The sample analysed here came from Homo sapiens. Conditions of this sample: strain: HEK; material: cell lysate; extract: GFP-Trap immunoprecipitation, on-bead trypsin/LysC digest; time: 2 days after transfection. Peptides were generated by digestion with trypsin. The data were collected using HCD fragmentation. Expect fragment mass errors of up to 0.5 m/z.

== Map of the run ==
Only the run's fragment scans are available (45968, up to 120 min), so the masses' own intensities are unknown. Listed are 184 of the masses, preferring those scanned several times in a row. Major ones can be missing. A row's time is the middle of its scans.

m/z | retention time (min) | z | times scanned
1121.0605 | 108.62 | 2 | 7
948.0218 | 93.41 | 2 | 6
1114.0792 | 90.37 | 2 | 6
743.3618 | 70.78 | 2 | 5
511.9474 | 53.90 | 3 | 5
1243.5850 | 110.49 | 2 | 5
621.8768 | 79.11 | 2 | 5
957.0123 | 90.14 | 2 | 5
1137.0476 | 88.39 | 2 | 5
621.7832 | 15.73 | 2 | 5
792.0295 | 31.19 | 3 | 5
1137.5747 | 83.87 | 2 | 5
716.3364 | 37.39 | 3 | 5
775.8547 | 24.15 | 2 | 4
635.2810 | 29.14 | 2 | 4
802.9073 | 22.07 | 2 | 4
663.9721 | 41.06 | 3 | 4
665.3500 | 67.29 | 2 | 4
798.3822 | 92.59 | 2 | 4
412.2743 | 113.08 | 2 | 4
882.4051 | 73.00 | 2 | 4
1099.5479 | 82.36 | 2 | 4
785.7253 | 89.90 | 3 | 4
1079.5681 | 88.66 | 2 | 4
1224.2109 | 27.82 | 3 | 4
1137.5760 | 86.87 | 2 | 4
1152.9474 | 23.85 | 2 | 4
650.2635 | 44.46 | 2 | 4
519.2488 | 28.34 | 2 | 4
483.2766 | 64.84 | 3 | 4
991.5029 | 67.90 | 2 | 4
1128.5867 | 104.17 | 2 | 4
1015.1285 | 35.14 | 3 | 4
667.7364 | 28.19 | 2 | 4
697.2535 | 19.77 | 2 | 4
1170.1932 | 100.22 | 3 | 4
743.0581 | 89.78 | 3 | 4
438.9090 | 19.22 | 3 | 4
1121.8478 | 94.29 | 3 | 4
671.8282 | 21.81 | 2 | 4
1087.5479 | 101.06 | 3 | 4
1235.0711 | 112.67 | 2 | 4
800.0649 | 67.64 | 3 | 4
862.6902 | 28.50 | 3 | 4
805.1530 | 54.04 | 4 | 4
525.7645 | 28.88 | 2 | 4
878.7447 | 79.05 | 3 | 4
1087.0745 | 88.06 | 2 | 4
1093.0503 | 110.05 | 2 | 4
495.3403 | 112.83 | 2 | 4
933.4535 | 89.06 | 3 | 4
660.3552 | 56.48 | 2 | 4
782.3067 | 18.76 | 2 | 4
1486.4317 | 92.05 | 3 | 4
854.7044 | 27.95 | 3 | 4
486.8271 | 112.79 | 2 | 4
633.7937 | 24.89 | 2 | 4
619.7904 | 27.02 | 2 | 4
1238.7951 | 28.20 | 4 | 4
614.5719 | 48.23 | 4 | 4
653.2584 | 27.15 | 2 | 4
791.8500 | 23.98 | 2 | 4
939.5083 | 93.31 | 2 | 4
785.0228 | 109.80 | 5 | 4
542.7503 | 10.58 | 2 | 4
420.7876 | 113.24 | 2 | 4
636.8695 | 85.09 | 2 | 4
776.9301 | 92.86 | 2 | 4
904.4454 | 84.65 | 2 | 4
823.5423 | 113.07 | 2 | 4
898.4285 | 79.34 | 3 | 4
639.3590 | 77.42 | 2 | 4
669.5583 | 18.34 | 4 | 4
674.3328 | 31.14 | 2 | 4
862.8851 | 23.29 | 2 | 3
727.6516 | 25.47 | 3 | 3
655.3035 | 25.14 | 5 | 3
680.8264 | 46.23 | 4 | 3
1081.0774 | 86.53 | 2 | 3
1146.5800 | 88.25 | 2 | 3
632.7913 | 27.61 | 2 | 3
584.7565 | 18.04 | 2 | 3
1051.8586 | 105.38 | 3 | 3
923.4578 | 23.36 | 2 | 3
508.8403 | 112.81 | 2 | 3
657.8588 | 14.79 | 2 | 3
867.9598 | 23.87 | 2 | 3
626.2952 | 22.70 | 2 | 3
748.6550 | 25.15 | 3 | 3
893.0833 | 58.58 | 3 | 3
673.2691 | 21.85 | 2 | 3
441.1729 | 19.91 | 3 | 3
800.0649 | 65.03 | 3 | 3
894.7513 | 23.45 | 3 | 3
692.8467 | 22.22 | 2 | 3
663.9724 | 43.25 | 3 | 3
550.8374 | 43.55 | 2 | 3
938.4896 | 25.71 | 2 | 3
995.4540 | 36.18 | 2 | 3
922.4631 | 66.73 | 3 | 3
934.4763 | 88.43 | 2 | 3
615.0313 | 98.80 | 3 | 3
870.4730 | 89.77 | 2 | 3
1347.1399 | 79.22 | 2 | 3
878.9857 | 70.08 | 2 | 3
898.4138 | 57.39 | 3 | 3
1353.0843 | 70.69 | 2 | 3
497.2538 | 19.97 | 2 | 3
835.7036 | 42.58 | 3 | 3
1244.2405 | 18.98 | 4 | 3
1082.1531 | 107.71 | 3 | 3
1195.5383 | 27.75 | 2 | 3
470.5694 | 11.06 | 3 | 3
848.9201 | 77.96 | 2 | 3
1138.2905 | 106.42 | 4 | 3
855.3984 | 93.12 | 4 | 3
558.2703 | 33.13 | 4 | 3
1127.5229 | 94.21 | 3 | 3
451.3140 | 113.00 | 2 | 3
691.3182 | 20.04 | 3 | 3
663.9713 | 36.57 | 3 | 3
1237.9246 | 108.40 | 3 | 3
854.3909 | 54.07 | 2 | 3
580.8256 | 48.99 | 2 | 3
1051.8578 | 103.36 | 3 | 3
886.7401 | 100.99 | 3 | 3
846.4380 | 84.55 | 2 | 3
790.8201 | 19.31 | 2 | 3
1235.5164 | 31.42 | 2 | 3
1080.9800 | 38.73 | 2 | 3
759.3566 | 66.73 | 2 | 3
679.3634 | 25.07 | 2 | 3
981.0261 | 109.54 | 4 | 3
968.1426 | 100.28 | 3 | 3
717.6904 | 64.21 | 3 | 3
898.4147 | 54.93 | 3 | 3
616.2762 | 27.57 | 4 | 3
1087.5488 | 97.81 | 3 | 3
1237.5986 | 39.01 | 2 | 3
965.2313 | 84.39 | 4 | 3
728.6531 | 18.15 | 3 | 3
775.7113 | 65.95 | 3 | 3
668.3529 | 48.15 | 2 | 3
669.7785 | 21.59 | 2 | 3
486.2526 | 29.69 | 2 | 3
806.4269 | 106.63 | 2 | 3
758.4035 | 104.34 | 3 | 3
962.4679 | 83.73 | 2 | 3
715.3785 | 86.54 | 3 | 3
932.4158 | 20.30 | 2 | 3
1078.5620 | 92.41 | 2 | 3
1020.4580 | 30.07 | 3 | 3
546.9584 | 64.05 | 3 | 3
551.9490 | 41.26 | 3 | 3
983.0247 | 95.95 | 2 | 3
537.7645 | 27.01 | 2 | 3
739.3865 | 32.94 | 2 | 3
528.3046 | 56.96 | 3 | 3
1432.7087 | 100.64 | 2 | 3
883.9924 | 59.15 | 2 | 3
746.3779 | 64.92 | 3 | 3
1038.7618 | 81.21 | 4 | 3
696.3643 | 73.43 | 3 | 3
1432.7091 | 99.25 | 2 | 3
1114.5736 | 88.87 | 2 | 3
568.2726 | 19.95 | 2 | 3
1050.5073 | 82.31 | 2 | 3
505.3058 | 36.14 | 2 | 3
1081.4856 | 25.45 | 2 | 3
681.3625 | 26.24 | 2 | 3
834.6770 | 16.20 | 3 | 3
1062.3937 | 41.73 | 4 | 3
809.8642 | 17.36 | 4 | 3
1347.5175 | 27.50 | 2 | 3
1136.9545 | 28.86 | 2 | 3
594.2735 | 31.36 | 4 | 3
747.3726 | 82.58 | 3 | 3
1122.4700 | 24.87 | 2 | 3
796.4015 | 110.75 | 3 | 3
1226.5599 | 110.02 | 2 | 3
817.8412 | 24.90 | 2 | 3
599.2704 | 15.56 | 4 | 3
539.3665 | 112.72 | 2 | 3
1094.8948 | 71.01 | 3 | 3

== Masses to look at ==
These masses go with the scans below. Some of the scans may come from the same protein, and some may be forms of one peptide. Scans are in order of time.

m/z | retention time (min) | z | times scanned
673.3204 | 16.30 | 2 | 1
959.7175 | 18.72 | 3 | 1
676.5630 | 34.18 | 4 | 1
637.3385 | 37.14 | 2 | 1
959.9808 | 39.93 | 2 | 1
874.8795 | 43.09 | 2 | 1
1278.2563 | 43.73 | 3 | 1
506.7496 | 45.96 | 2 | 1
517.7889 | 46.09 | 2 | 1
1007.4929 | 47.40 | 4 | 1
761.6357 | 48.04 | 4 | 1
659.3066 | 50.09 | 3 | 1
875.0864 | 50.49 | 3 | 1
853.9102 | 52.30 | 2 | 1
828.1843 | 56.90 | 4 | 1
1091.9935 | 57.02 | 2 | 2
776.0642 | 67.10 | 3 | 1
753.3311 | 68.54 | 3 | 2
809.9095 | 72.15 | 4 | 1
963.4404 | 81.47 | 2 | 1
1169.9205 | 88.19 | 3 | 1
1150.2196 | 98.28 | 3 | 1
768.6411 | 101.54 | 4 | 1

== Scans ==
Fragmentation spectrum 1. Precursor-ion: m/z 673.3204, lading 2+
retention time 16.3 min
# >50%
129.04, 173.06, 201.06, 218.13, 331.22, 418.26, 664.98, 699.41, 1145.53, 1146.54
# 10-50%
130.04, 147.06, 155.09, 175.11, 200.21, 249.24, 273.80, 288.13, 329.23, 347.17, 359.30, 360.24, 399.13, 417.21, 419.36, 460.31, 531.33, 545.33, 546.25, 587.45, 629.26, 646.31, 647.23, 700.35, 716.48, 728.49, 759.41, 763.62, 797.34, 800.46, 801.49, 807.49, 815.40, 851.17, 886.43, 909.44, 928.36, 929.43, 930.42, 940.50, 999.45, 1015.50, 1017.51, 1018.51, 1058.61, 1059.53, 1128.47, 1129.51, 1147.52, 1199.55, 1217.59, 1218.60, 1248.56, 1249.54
Best candidate: PCSEETPAISPSK - 90%
Fragment matches: 129.04: y1-H2O; 699.41: y7; 201.06: b2; 418.26: y4; 331.22: y3; 1145.53: y11; 173.06: a2; 929.43: y9; 1248.56: y12; 647.23: b6; 700.35: y7 M+1; 800.46: y8; 147.06: y1; 546.25: b5; 1249.54: y12 M+1; 629.26: b6-H2O; 930.42: y9 M+1; 288.13: b3; 417.21: b4; 1058.61: y10; 801.49: y8 M+1; 815.40: b8; 531.33: y5; 928.36: b9; 419.36: y4 M+1; 1199.55: b12; 1059.53: y10 M+1; 399.13: b4-H2O; 797.34: b8-H2O; 1015.50: b10

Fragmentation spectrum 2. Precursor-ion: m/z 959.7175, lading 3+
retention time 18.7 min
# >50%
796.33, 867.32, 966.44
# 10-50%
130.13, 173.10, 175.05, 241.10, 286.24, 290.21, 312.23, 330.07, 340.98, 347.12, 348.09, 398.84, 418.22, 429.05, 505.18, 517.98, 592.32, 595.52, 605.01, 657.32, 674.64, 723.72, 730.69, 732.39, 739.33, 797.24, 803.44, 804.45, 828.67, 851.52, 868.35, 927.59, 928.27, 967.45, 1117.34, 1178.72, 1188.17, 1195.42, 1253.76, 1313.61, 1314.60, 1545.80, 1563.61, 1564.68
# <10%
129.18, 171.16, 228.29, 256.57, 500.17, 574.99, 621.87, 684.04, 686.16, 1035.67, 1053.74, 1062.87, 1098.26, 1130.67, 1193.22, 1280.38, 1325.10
Best candidate: unidentified

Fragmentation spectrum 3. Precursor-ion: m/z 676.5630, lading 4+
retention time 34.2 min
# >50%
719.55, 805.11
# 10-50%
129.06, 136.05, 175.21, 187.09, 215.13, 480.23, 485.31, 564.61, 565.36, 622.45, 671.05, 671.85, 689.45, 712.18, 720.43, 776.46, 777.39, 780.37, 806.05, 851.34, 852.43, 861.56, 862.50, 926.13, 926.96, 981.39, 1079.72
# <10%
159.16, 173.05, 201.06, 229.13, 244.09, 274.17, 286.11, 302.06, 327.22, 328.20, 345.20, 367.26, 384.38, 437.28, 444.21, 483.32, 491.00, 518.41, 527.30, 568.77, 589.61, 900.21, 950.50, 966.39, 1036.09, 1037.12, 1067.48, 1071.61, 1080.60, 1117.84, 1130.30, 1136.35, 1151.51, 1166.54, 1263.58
Best candidate: VDSAATSGYEIGNPPDYRGQSCMKR isolated at M+1 - 90%
Fragment matches: 719.55: y12²⁺; 805.11: y14²⁺; 671.05: y11²⁺; 776.46: y13²⁺; 480.23: y12³⁺; 861.56: y15²⁺; 215.13: b2; 136.05: imm(Y); 175.21: y1; 187.09: a2 or b4²⁺; 926.13: y16²⁺; 981.39: b10; 622.45: y10²⁺; 689.45: b8; 1079.72: y19²⁺; 1036.09: y18²⁺; 274.17: a3; 527.30: b6-H2O; 302.06: b3; 444.21: b5; 1130.30: y20²⁺; 483.32: y8²⁺; 1151.51: b12

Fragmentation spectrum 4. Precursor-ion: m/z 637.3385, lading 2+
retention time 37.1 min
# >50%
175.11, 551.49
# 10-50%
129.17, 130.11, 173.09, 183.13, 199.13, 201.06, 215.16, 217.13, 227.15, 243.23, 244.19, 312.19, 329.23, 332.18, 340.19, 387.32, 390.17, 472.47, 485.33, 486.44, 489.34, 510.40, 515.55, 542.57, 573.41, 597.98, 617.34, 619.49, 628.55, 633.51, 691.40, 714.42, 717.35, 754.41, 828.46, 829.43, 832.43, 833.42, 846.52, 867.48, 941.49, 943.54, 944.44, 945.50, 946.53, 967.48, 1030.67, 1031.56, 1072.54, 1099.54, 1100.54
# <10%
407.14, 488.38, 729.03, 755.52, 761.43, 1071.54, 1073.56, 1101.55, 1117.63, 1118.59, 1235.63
Best candidate: GDRIAQLICER - 90%
Fragment matches: 551.49: y9²⁺; 175.11: y1; 628.55: p-H2O²⁺; 173.09: b2; 945.50: y8; 832.43: y7; 1099.54: b10; 867.48: b8; 1100.54: b10 M+1; 312.19: b3-NH3; 754.41: b7; 329.23: b3; 833.42: y7 M+1; 946.53: y8 M+1; 390.17: y3-NH3; 761.43: y6; 1071.54: a10; 407.14: y3; 755.52: b7 M+1

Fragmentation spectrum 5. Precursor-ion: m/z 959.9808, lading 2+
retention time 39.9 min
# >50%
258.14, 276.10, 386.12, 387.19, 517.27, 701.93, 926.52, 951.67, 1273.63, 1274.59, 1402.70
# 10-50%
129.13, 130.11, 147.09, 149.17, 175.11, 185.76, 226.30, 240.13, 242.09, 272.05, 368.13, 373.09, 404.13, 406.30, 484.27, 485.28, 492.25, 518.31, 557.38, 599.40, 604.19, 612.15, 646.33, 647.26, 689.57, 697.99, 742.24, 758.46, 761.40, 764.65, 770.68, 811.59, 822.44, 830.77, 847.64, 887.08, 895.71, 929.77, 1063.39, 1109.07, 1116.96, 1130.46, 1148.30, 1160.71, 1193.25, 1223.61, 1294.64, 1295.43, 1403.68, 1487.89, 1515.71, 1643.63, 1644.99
Best candidate: FTKDRYDSFIELQEK - 99%
Fragment matches: 517.27: y4; 1402.70: b11; 276.10: y2; 1273.63: b10; 1274.59: b10 M+1; 926.52: b7; 701.93: b11²⁺; 1515.71: b12; 129.13: y1-H2O; 646.33: y5; 518.31: y4 M+1; 404.13: y3; 147.09: y1; 758.46: b12²⁺; 1403.68: b11 M+1; 492.25: b4; 822.44: b13²⁺; 1160.71: b9

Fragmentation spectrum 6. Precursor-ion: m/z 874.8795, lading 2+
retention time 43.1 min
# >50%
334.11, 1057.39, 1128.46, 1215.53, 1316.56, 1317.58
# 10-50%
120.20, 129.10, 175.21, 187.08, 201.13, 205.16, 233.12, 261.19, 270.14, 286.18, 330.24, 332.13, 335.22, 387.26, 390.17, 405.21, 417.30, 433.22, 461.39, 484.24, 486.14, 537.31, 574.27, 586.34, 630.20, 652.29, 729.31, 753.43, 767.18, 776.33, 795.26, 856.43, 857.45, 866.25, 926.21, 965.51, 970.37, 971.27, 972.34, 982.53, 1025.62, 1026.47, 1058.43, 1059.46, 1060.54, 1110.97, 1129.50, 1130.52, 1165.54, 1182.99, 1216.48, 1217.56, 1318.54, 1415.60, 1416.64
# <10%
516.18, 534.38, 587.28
Best candidate: FGEVTSASNCTDFQSR - 90%
Fragment matches: 334.11: b3; 1316.56: y12; 1215.53: y11; 1057.39: y9; 1317.58: y12 M+1; 1128.46: y10; 205.16: b2; 1216.48: y11 M+1; 1058.43: y9 M+1; 405.21: a4; 970.37: y8; 1129.50: y10 M+1; 537.31: y4; 175.21: y1; 856.43: y7; 433.22: b4; 187.08: b2-H2O; 753.43: y6; 390.17: y3; 1415.60: y13; 1416.64: y13 M+1; 652.29: y5; 971.27: y8 M+1; 534.38: b5; 516.18: b5-H2O

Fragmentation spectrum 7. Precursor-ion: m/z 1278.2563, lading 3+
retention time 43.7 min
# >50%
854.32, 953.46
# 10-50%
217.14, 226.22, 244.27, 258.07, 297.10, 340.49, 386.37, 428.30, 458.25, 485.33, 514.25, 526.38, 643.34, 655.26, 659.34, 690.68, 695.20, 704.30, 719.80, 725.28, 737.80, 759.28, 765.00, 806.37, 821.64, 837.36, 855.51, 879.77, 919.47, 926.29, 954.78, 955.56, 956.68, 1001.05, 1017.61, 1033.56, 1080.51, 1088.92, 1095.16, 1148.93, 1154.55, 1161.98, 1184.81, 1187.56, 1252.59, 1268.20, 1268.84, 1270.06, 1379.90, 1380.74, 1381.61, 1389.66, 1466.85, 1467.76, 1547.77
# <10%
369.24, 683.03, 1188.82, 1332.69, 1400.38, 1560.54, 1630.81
Best candidate: RSPSSQYFPSNNYQQQQYYSPQAQTPDQQPNR - 90%
Fragment matches: 854.32: y7; 953.46: b8; 955.56: y8; 855.51: y7 M+1; 386.37: y3; 1466.85: y13; 956.68: y8 M+1; 643.34: b6; 226.22: b2-H2O; 1154.55: y10; 806.37: b7; 1379.90: y12; 1467.76: y13 M+1; 1088.92: y18²⁺; 514.25: y4; 428.30: b4; 837.36: y7-NH3; 244.27: b2; 1033.56: b9-NH3; 765.00: b13²⁺; 258.07: b5²⁺ or y4²⁺; 369.24: y3-NH3

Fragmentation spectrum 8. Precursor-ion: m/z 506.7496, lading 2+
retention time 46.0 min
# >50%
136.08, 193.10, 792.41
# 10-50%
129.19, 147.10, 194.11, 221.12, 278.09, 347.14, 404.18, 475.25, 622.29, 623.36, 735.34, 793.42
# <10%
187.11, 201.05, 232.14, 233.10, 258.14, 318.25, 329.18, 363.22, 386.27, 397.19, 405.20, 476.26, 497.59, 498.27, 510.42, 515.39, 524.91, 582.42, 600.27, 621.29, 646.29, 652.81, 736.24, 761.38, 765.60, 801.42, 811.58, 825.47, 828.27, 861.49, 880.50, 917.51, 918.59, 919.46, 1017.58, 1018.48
Best candidate: GYGLFAGPCK - 90%
Fragment matches: 193.10: a2; 792.41: y8; 136.08: imm(Y); 622.29: y6; 793.42: y8 M+1; 404.18: y4; 278.09: b3; 475.25: y5; 221.12: b2; 623.36: y6 M+1; 347.14: y3; 129.19: y1-H2O; 147.10: y1; 735.34: y7; 476.26: y5 M+1; 736.24: y7 M+1; 329.18: y3-H2O; 363.22: a4; 405.20: y4 M+1; 232.14: y2-H2O; 386.27: y4-H2O

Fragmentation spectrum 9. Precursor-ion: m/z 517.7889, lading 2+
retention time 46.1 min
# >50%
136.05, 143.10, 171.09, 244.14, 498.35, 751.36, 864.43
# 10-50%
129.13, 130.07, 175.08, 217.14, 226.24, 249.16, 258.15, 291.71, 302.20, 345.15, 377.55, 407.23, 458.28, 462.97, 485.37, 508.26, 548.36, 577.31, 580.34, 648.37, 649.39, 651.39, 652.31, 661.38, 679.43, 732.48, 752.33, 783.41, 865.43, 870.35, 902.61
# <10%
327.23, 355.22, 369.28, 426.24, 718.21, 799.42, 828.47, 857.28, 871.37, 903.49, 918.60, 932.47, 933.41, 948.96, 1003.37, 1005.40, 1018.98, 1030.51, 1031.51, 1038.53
Best candidate: AVICAGLYPK - 90%
Fragment matches: 143.10: a2; 136.05: imm(Y); 751.36: y7; 244.14: y2; 864.43: y8; 171.09: b2; 129.13: y1-H2O; 752.33: y7 M+1; 648.37: y6; 407.23: y3; 870.35: b9-H2O; 577.31: y5; 458.28: b5; 369.28: b4-H2O; 871.37: b9-H2O M+1

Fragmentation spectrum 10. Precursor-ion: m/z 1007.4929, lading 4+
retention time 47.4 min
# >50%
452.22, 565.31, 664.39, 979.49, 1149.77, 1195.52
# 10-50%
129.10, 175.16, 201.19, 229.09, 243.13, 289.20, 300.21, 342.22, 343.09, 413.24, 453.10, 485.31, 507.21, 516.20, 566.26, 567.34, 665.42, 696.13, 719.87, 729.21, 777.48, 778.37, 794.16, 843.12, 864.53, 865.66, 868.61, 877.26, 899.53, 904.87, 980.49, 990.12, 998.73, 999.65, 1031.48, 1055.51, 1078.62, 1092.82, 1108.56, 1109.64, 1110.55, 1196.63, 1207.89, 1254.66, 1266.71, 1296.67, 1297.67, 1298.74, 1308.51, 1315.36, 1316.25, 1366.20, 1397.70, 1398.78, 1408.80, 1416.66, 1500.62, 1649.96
Best candidate: VEATKNETSAPFKERPTPSLNNNCTTSEDSLVLYNR isolated at M+1 - 35%; alternatively VEATKNETSAPFKERPTPSLNNN[+0.9840]CTTSEDSLVLYNR - 15%; alternatively VEATKNETSAPFKERPTPSLNN[+0.9840]NCTTSEDSLVLYNR - 10%; alternatively VEATKNETSAPFKER[+0.9840]PTPSLNNNCTTSEDSLVLYNR - 10%; alternatively none of these - 30%
Fragment matches (top candidate): 565.31: y4; 664.39: y5; 452.22: y3; 979.49: y8; 1195.52: y10; 1149.77: b21²⁺; 864.53: y7; 1092.82: b20²⁺; 1108.56: y9; 289.20: y2; 1196.63: y10 M+1; 566.26: y4 M+1; 665.42: y5 M+1; 1296.67: y11; 1297.67: y11 M+1; 1031.48: b10; 980.49: y8 M+1; 865.66: y7 M+1; 1266.71: y34³⁺; 201.19: a2 or b4²⁺; 843.12: b23³⁺; 229.09: b2; 1397.70: y12; 1398.78: y12 M+1; 777.48: y6; 453.10: y3 M+1; 877.26: b24³⁺; 175.16: y1; 1254.66: b23-H2O²⁺; 1500.62: y13; 1416.66: b26²⁺; 516.20: b10²⁺; 1315.36: b24²⁺; 300.21: b3

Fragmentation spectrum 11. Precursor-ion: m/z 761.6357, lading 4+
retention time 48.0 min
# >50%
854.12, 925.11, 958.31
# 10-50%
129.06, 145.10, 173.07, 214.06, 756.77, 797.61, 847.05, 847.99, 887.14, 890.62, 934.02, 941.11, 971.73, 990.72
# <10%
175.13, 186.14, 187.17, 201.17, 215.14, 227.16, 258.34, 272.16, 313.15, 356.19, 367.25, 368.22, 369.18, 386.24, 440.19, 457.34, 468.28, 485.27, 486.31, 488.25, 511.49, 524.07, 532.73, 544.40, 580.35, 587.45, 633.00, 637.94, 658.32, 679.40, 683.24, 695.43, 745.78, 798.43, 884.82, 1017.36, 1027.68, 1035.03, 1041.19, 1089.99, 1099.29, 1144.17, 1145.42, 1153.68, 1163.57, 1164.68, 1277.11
Best candidate: TAVNVPRQPTVTSVCSETSQELAEGQRR - 90%
Fragment matches: 854.12: y23³⁺; 925.11: y25³⁺; 958.31: y8 or y26³⁺; 941.11: y17²⁺; 797.61: y14²⁺; 173.07: b2; 145.10: a2; 890.62: y16²⁺; 887.14: y24³⁺; 847.05: y15²⁺; 990.72: y18²⁺; 485.27: b5; 272.16: b3; 386.24: b4; 637.94: y11²⁺; 468.28: b5-NH3; 1163.57: b11; 175.13: y1; 369.18: b4-NH3; 633.00: b12²⁺; 587.45: y10²⁺; 486.31: b5 M+1; 1041.19: y19²⁺; 1153.68: y21²⁺

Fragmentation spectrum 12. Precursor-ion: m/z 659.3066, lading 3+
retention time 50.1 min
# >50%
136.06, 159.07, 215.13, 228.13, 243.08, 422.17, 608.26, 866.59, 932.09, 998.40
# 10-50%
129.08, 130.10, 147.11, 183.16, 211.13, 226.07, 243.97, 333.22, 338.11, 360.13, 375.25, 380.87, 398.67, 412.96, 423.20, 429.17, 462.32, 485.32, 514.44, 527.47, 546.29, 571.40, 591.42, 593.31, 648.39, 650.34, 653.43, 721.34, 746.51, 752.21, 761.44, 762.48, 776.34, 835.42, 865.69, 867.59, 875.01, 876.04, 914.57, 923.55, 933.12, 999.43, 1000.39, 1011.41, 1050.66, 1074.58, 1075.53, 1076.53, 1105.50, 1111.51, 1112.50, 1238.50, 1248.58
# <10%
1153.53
Best candidate: LNQENEHIYNLWCSGR - 90%
Fragment matches: 136.06: imm(Y); 422.17: y4; 608.26: y5; 228.13: b2; 998.40: y8; 932.09: y15²⁺; 159.07: imm(W); 875.01: y14²⁺; 835.42: y7; 211.13: b2-NH3; 423.20: y4 M+1; 1111.51: y9; 999.43: y8 M+1; 721.34: y6; 653.43: p-H2O³⁺; 485.32: b4; 746.51: y12²⁺; 1248.58: y10; 338.11: b3-H2O; 1112.50: y9 M+1; 571.40: b9²⁺; 1238.50: b10-NH3

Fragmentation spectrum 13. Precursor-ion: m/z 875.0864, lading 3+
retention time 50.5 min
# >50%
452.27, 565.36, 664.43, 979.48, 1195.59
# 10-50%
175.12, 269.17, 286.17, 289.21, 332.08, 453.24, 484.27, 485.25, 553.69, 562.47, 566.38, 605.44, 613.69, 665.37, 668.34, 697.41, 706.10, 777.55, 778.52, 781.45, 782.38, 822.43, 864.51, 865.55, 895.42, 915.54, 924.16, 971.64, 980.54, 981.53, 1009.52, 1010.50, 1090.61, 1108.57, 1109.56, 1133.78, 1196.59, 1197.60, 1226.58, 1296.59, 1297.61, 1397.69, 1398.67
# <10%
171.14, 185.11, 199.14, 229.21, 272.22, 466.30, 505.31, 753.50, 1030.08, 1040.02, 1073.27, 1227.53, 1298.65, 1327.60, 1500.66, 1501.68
Best candidate: ERPTPSLNNNCTTSEDSLVLYNR - 90%
Fragment matches: 565.36: y4; 664.43: y5; 452.27: y3; 1195.59: y10; 979.48: y8; 864.51: y7; 1196.59: y10 M+1; 1296.59: y11; 484.27: b4; 1108.57: y9; 665.37: y5 M+1; 566.38: y4 M+1; 895.42: b8; 781.45: b7; 289.21: y2; 777.55: y6; 286.17: b2; 865.55: y7 M+1; 1297.61: y11 M+1; 1397.69: y12; 562.47: b10²⁺; 1109.56: y9 M+1; 269.17: b2-NH3; 1009.52: b9; 1226.58: b11; 175.12: y1; 668.34: b6; 1398.67: y12 M+1; 453.24: y3 M+1; 782.38: b7 M+1; 778.52: y6 M+1; 924.16: b17²⁺; 1010.50: b9 M+1; 1090.61: y9-H2O; 485.25: b4 M+1; 613.69: b11²⁺; 971.64: b18-H2O²⁺; 1227.53: b11 M+1; 1500.66: y13; 505.31: b9²⁺; 466.30: b4-H2O; 1030.08: b19²⁺; 1327.60: b12; 1501.68: y13 M+1; 272.22: y2-NH3

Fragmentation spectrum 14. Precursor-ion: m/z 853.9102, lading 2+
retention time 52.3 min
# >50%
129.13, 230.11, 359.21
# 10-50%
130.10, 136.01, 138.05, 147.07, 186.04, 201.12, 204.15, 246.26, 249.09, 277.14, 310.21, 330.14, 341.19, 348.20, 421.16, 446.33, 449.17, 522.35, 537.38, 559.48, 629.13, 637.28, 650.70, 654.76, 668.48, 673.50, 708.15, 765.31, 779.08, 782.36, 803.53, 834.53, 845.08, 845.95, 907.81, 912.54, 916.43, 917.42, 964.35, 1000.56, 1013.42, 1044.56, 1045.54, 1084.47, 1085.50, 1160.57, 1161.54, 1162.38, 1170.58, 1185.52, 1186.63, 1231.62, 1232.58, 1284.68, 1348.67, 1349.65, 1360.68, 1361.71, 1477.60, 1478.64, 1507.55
Best candidate: TKEYTACELMNIYK - 90%
Fragment matches: 129.13: y1-H2O; 359.21: b3; 230.11: b2; 1185.52: y10; 147.07: y1; 1477.60: y12; 1348.67: y11; 1084.47: y9; 310.21: y2; 1478.64: y12 M+1; 1013.42: y8; 136.01: imm(Y); 341.19: b3-H2O; 1170.58: b10; 522.35: b4; 845.08: p-H2O²⁺; 1186.63: y10 M+1; 537.38: y4; 1349.65: y11 M+1; 1085.50: y9 M+1; 803.53: y13²⁺

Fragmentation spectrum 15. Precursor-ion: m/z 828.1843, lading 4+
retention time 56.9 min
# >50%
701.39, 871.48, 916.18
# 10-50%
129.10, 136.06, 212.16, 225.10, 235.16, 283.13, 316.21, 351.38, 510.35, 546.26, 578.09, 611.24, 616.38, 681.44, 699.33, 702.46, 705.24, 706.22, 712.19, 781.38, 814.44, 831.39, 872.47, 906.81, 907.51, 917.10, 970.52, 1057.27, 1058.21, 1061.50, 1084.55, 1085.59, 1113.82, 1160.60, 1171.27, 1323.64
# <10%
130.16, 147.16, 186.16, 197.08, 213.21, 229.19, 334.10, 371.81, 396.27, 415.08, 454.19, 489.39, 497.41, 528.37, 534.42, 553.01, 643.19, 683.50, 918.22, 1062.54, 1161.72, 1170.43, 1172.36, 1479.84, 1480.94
Best candidate: HSPSHPVGPKPHLDNMVPNALNVGLPDLQTK - 99%
Fragment matches: 916.18: b17²⁺; 871.48: y8; 701.39: y6; 872.47: y8 M+1; 1084.55: y10; 705.24: b20³⁺; 1057.27: b20²⁺; 702.46: y6 M+1; 225.10: b2; 1085.59: y10 M+1; 970.52: y9; 611.24: b17³⁺; 578.09: b16³⁺; 129.10: y1-H2O; 546.26: b5; 814.44: y7; 1113.82: b21²⁺; 681.44: b19³⁺; 351.38: y6²⁺; 781.38: b8-H2O; 489.39: y4; 147.16: y1; 1479.84: y14; 1480.94: y14 M+1; 197.08: a2; 371.81: b7²⁺; 683.50: y6-H2O; 1170.43: b22²⁺; 643.19: b6

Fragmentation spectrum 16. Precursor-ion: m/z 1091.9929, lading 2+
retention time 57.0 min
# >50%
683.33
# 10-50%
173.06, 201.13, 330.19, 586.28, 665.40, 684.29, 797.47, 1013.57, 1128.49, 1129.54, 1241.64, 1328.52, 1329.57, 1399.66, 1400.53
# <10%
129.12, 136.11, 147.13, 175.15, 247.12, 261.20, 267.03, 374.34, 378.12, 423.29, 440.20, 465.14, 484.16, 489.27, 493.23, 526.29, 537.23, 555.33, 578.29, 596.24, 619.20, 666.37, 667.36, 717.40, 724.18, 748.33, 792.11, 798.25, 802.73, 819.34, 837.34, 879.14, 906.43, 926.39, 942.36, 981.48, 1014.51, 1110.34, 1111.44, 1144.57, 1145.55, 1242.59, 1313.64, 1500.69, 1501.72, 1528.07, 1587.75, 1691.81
Best candidate: SLEYCSTASIDSENPPDLNK - 90%
Fragment matches: 683.33: y6; 1128.49: y10; 1328.52: y12; 684.29: y6 M+1; 330.19: b3; 201.13: b2; 1329.57: y12 M+1; 1013.57: y9; 586.28: y5; 173.06: a2; 1399.66: y13; 797.47: y7; 665.40: y6-H2O or b6-H2O; 1129.54: y10 M+1; 1400.53: y13 M+1; 1241.64: y11; 261.20: y2; 1500.69: y14; 926.39: y8; 596.24: b5; 129.12: y1-H2O; 1242.59: y11 M+1; 837.34: b8-H2O; 374.34: y3; 1111.44: y10-NH3; 1587.75: y15; 578.29: b5-H2O; 147.13: y1; 493.23: b4; 1501.72: y14 M+1; 489.27: y4; 136.11: imm(Y); 942.36: b9; 1014.51: y9 M+1

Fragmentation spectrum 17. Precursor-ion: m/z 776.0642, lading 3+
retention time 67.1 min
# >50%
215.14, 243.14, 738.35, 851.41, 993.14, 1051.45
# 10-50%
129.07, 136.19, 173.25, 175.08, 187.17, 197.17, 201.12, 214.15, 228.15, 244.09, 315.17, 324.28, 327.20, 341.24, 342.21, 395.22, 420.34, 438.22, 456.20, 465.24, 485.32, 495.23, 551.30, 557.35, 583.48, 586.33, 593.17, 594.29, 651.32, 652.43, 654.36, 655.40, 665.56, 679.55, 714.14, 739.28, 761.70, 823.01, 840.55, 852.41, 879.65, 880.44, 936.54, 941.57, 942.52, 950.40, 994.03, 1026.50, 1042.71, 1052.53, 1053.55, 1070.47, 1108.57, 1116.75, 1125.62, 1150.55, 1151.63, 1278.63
Best candidate: ELVNLIDNHQVTVISGETGCGK - 90%
Fragment matches: 215.14: a2; 738.35: y8; 243.14: b2; 851.41: y9; 1051.45: y11; 993.14: y19²⁺; 879.65: y17²⁺; 129.07: y1-H2O; 551.30: b5-H2O; 823.01: y16²⁺; 1052.53: y11 M+1; 651.32: y7; 1042.71: y20²⁺; 739.28: y8 M+1; 594.29: y6; 852.41: y9 M+1; 950.40: y10; 465.24: y5; 324.28: b3-H2O; 1150.55: y12; 187.17: y2-NH3; 456.20: b4; 652.43: y7 M+1; 1151.63: y12 M+1; 438.22: b4-H2O; 1278.63: y13

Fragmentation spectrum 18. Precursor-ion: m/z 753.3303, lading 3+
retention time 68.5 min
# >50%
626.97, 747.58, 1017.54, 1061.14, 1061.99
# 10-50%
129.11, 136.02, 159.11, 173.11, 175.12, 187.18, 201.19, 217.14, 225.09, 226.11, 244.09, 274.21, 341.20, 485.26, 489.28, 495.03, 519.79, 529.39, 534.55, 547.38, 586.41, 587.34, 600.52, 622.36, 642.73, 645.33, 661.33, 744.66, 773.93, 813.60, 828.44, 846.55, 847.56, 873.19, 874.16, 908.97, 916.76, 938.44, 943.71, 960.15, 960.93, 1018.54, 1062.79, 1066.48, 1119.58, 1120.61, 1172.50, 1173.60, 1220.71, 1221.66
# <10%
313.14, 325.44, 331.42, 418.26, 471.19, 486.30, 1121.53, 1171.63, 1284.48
Best candidate: no confident match

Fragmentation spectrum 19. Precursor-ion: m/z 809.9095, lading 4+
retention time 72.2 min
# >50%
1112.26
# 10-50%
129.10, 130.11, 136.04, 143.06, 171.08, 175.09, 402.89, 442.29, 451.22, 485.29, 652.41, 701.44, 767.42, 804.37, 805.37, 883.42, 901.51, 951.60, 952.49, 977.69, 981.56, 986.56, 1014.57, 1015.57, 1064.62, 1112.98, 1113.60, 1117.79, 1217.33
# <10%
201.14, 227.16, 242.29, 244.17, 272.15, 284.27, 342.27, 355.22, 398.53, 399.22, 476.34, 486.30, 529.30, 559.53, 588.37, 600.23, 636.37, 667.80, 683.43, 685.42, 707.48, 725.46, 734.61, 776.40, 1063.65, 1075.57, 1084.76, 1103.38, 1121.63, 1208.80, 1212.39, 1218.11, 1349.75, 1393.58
Best candidate: RSPSTATLSLPSLEAYRDPSCLSPASSLSSR - 90%
Fragment matches: 1112.26: y21²⁺; 804.37: y8; 883.42: b9-H2O; 1014.57: b10; 805.37: y8 M+1; 402.89: y8²⁺; 171.08: b3²⁺; 1015.57: b10 M+1; 129.10: a1; 136.04: imm(Y); 701.44: b7; 1217.33: b23²⁺; 901.51: b9; 175.09: y1; 451.22: b9²⁺; 986.56: y10-H2O or a10; 1212.39: y23²⁺; 707.48: y7; 636.37: y6; 227.16: b2-NH3; 244.17: b2; 1063.65: y20²⁺; 529.30: b5; 683.43: b7-H2O; 600.23: b6

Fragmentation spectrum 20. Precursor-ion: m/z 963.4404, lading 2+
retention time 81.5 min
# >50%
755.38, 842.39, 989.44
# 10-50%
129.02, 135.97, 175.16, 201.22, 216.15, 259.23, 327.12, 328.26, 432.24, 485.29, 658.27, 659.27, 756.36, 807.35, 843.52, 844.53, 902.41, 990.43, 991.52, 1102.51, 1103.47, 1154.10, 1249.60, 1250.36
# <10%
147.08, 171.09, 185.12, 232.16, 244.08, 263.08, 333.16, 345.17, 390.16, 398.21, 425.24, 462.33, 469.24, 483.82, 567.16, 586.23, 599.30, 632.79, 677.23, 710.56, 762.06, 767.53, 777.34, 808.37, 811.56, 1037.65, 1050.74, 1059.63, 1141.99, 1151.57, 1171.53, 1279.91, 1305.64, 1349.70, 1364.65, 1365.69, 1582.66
Best candidate: NTENCDFLFSPPEVTGR - 90%
Fragment matches: 755.38: y7; 989.44: y9; 842.39: y8; 1102.51: y10; 756.36: y7 M+1; 990.43: y9 M+1; 843.52: y8 M+1; 1103.47: y10 M+1; 216.15: b2; 1249.60: y11; 175.16: y1; 807.35: b7-NH3; 658.27: y6; 432.24: y4; 327.12: b3-H2O; 333.16: y3; 1364.65: y12; 1171.53: b10; 345.17: b3; 808.37: b7-NH3 M+1; 232.16: y2; 677.23: b6

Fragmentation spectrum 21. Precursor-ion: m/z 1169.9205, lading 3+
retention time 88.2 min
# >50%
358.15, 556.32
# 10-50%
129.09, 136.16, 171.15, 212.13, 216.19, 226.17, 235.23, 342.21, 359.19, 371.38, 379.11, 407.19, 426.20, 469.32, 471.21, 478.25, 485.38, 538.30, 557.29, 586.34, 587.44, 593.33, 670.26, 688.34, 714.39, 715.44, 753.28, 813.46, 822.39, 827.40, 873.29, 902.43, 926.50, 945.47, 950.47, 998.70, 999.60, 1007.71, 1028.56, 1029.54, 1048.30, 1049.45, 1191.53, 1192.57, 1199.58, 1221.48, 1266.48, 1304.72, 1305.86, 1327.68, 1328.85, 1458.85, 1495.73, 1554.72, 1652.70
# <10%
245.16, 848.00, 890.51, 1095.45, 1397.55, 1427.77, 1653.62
Best candidate: ATAYVSPTVQGSSNMPLSNGLQLYSNTGIPTPNK - 90%
Fragment matches: 556.32: y5; 358.15: y3; 1191.53: y11; 1028.56: y10; 557.29: y5 M+1; 538.30: y5-H2O or b11²⁺; 1304.72: y12; 1192.57: y11 M+1; 226.17: b3-H2O; 1029.54: y10 M+1; 136.16: imm(Y); 827.40: y8; 471.21: y9²⁺; 359.19: y3 M+1; 593.33: b6; 407.19: b4; 478.25: a5; 1305.86: y12 M+1; 998.70: y19-H2O²⁺; 129.09: y1-H2O; 902.43: y17²⁺; 1007.71: y19²⁺; 216.19: a3; 890.51: b9

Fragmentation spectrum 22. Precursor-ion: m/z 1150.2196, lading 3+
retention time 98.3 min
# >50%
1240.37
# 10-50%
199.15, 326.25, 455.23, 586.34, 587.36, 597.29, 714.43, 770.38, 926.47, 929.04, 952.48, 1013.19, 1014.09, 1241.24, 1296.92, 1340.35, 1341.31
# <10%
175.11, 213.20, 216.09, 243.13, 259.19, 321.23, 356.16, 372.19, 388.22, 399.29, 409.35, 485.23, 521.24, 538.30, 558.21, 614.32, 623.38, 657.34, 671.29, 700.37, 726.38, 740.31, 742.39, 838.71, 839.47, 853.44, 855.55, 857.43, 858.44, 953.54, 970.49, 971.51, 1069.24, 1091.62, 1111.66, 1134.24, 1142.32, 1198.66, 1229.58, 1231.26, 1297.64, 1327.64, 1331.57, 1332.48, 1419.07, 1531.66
Best candidate: LLEEEGVSLPDLEPAPLDSLCSGASAEEPTSHR - 90%
Fragment matches: 1240.37: y24²⁺; 1013.19: y20²⁺; 1340.35: y26²⁺; 597.29: y5; 929.04: y18²⁺; 586.34: a5; 199.15: a2; 1296.92: y25²⁺; 926.47: y8; 770.38: b7; 952.48: b9-H2O; 485.23: b4; 1231.26: y24-H2O²⁺; 1331.57: y13; 1134.24: y22²⁺; 726.38: y6; 356.16: b3; 175.11: y1; 970.49: b9; 857.43: b8; 1297.64: b26²⁺; 614.32: b5; 953.54: b9-H2O M+1; 671.29: b6; 399.29: y3; 742.39: a7; 1531.66: y15; 1332.48: y13 M+1

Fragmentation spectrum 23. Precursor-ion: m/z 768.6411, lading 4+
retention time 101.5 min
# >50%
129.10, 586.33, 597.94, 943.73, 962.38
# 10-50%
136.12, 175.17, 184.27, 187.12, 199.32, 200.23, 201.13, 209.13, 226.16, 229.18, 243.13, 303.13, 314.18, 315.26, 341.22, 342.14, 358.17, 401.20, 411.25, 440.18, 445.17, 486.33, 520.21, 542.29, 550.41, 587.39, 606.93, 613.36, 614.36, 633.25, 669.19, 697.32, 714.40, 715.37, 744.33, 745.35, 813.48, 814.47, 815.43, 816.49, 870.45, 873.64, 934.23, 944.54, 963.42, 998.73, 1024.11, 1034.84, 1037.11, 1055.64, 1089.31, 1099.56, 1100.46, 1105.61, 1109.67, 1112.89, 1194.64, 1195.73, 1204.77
Best candidate: NKDFQEVTLEKEGQVLLHFAMAYGFR isolated at M+1 - 70%; alternatively NKDFQEVTLEKEGQ(+0.98)VLLHFAMAYGFR - 15%; alternatively none of these - 15%
A deamidated peptide is hard to tell from a heavier isotope of the unmodified one.
Fragment matches (top candidate): 943.73: y24³⁺; 962.38: y8 or b8; 815.43: y7; 744.33: y6; 1099.56: y9; 1194.64: y10-H2O; 934.23: y16²⁺; 243.13: b2; 998.73: y17²⁺; 813.48: y21³⁺; 1105.61: y19²⁺; 873.64: b15²⁺; 1100.46: y9 M+1; 633.25: b5; 175.17: y1; 550.41: y9²⁺; 136.12: imm(Y); 613.36: y5; 606.93: y10²⁺; 341.22: b3-NH3; 358.17: b3; 542.29: y4; 1195.73: y10-H2O M+1; 1204.77: b10

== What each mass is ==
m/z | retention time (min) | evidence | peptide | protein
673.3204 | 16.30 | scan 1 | PCSEETPAISPSK | a variant or close relative of DUT
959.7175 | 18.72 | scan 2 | unlabelled | -
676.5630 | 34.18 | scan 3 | VDSAATSGYEIGNPPDYRGQSCMKR isolated at M+1 | ACP1
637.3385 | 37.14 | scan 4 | GDRIAQLICER | DUT
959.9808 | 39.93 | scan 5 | FTKDRYDSFIELQEK | FARSB
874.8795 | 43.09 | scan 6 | FGEVTSASNCTDFQSR | SARS2
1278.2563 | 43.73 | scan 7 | RSPSSQYFPSNNYQQQQYYSPQAQTPDQQPNR | SLAIN1
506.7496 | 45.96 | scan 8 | GYGLFAGPCK | PRKDC
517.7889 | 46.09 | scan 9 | AVICAGLYPK | DHX36
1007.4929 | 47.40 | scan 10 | VEATKNETSAPFKERPTPSLNNNCTTSEDSLVLYNR isolated at M+1 (only a guess) | EPRS1, if the peptide is right
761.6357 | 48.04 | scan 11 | TAVNVPRQPTVTSVCSETSQELAEGQRR | PDLIM5
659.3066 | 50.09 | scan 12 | LNQENEHIYNLWCSGR | CCDC47
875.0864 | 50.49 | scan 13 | ERPTPSLNNNCTTSEDSLVLYNR | EPRS1
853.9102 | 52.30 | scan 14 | TKEYTACELMNIYK | FARSB
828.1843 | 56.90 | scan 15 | HSPSHPVGPKPHLDNMVPNALNVGLPDLQTK | TNRC6B
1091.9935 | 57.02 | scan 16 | SLEYCSTASIDSENPPDLNK | PRKDC
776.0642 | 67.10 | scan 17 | ELVNLIDNHQVTVISGETGCGK | DHX36
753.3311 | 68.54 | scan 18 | unlabelled | -
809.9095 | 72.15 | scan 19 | RSPSTATLSLPSLEAYRDPSCLSPASSLSSR | NFATC1
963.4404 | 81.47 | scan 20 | NTENCDFLFSPPEVTGR | TACC3
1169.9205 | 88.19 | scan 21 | ATAYVSPTVQGSSNMPLSNGLQLYSNTGIPTPNK | SLAIN1
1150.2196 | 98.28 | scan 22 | LLEEEGVSLPDLEPAPLDSLCSGASAEEPTSHR | CIAO3
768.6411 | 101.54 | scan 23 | NKDFQEVTLEKEGQVLLHFAMAYGFR isolated at M+1 (uncertain) | CIAO3

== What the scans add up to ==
- Scans 1 and 4: 2 peptides of Deoxyuridine 5'-triphosphate nucleotidohydrolase, mitochondrial (DUT, P33316) or of its close relatives.
- Scans 5 and 14: 2 peptides of Phenylalanine--tRNA ligase beta subunit (FARSB, Q9NSD9). These scans cover residues 131-145 and 189-202 of its 589 residues.
- Scans 7 and 21: 2 peptides of SLAIN motif-containing protein 1 (SLAIN1, Q8ND83). These scans cover residues 363-394 and 476-509 of its 568 residues.
- Scans 8 and 16: 2 peptides of DNA-dependent protein kinase catalytic subunit (PRKDC, P78527). These scans cover residues 365-374 and 3010-3029 of its 4128 residues.
- Scans 9 and 17: 2 peptides of ATP-dependent DNA/RNA helicase DHX36 (DHX36, Q9H2U1). These scans cover residues 215-236 and 833-842 of its 1008 residues.
- Scans 22 and 23: 2 peptides of Cytosolic iron-sulfur assembly component 3 (CIAO3, Q9H6Q4). These scans cover residues 280-312 and 346-371 of its 476 residues.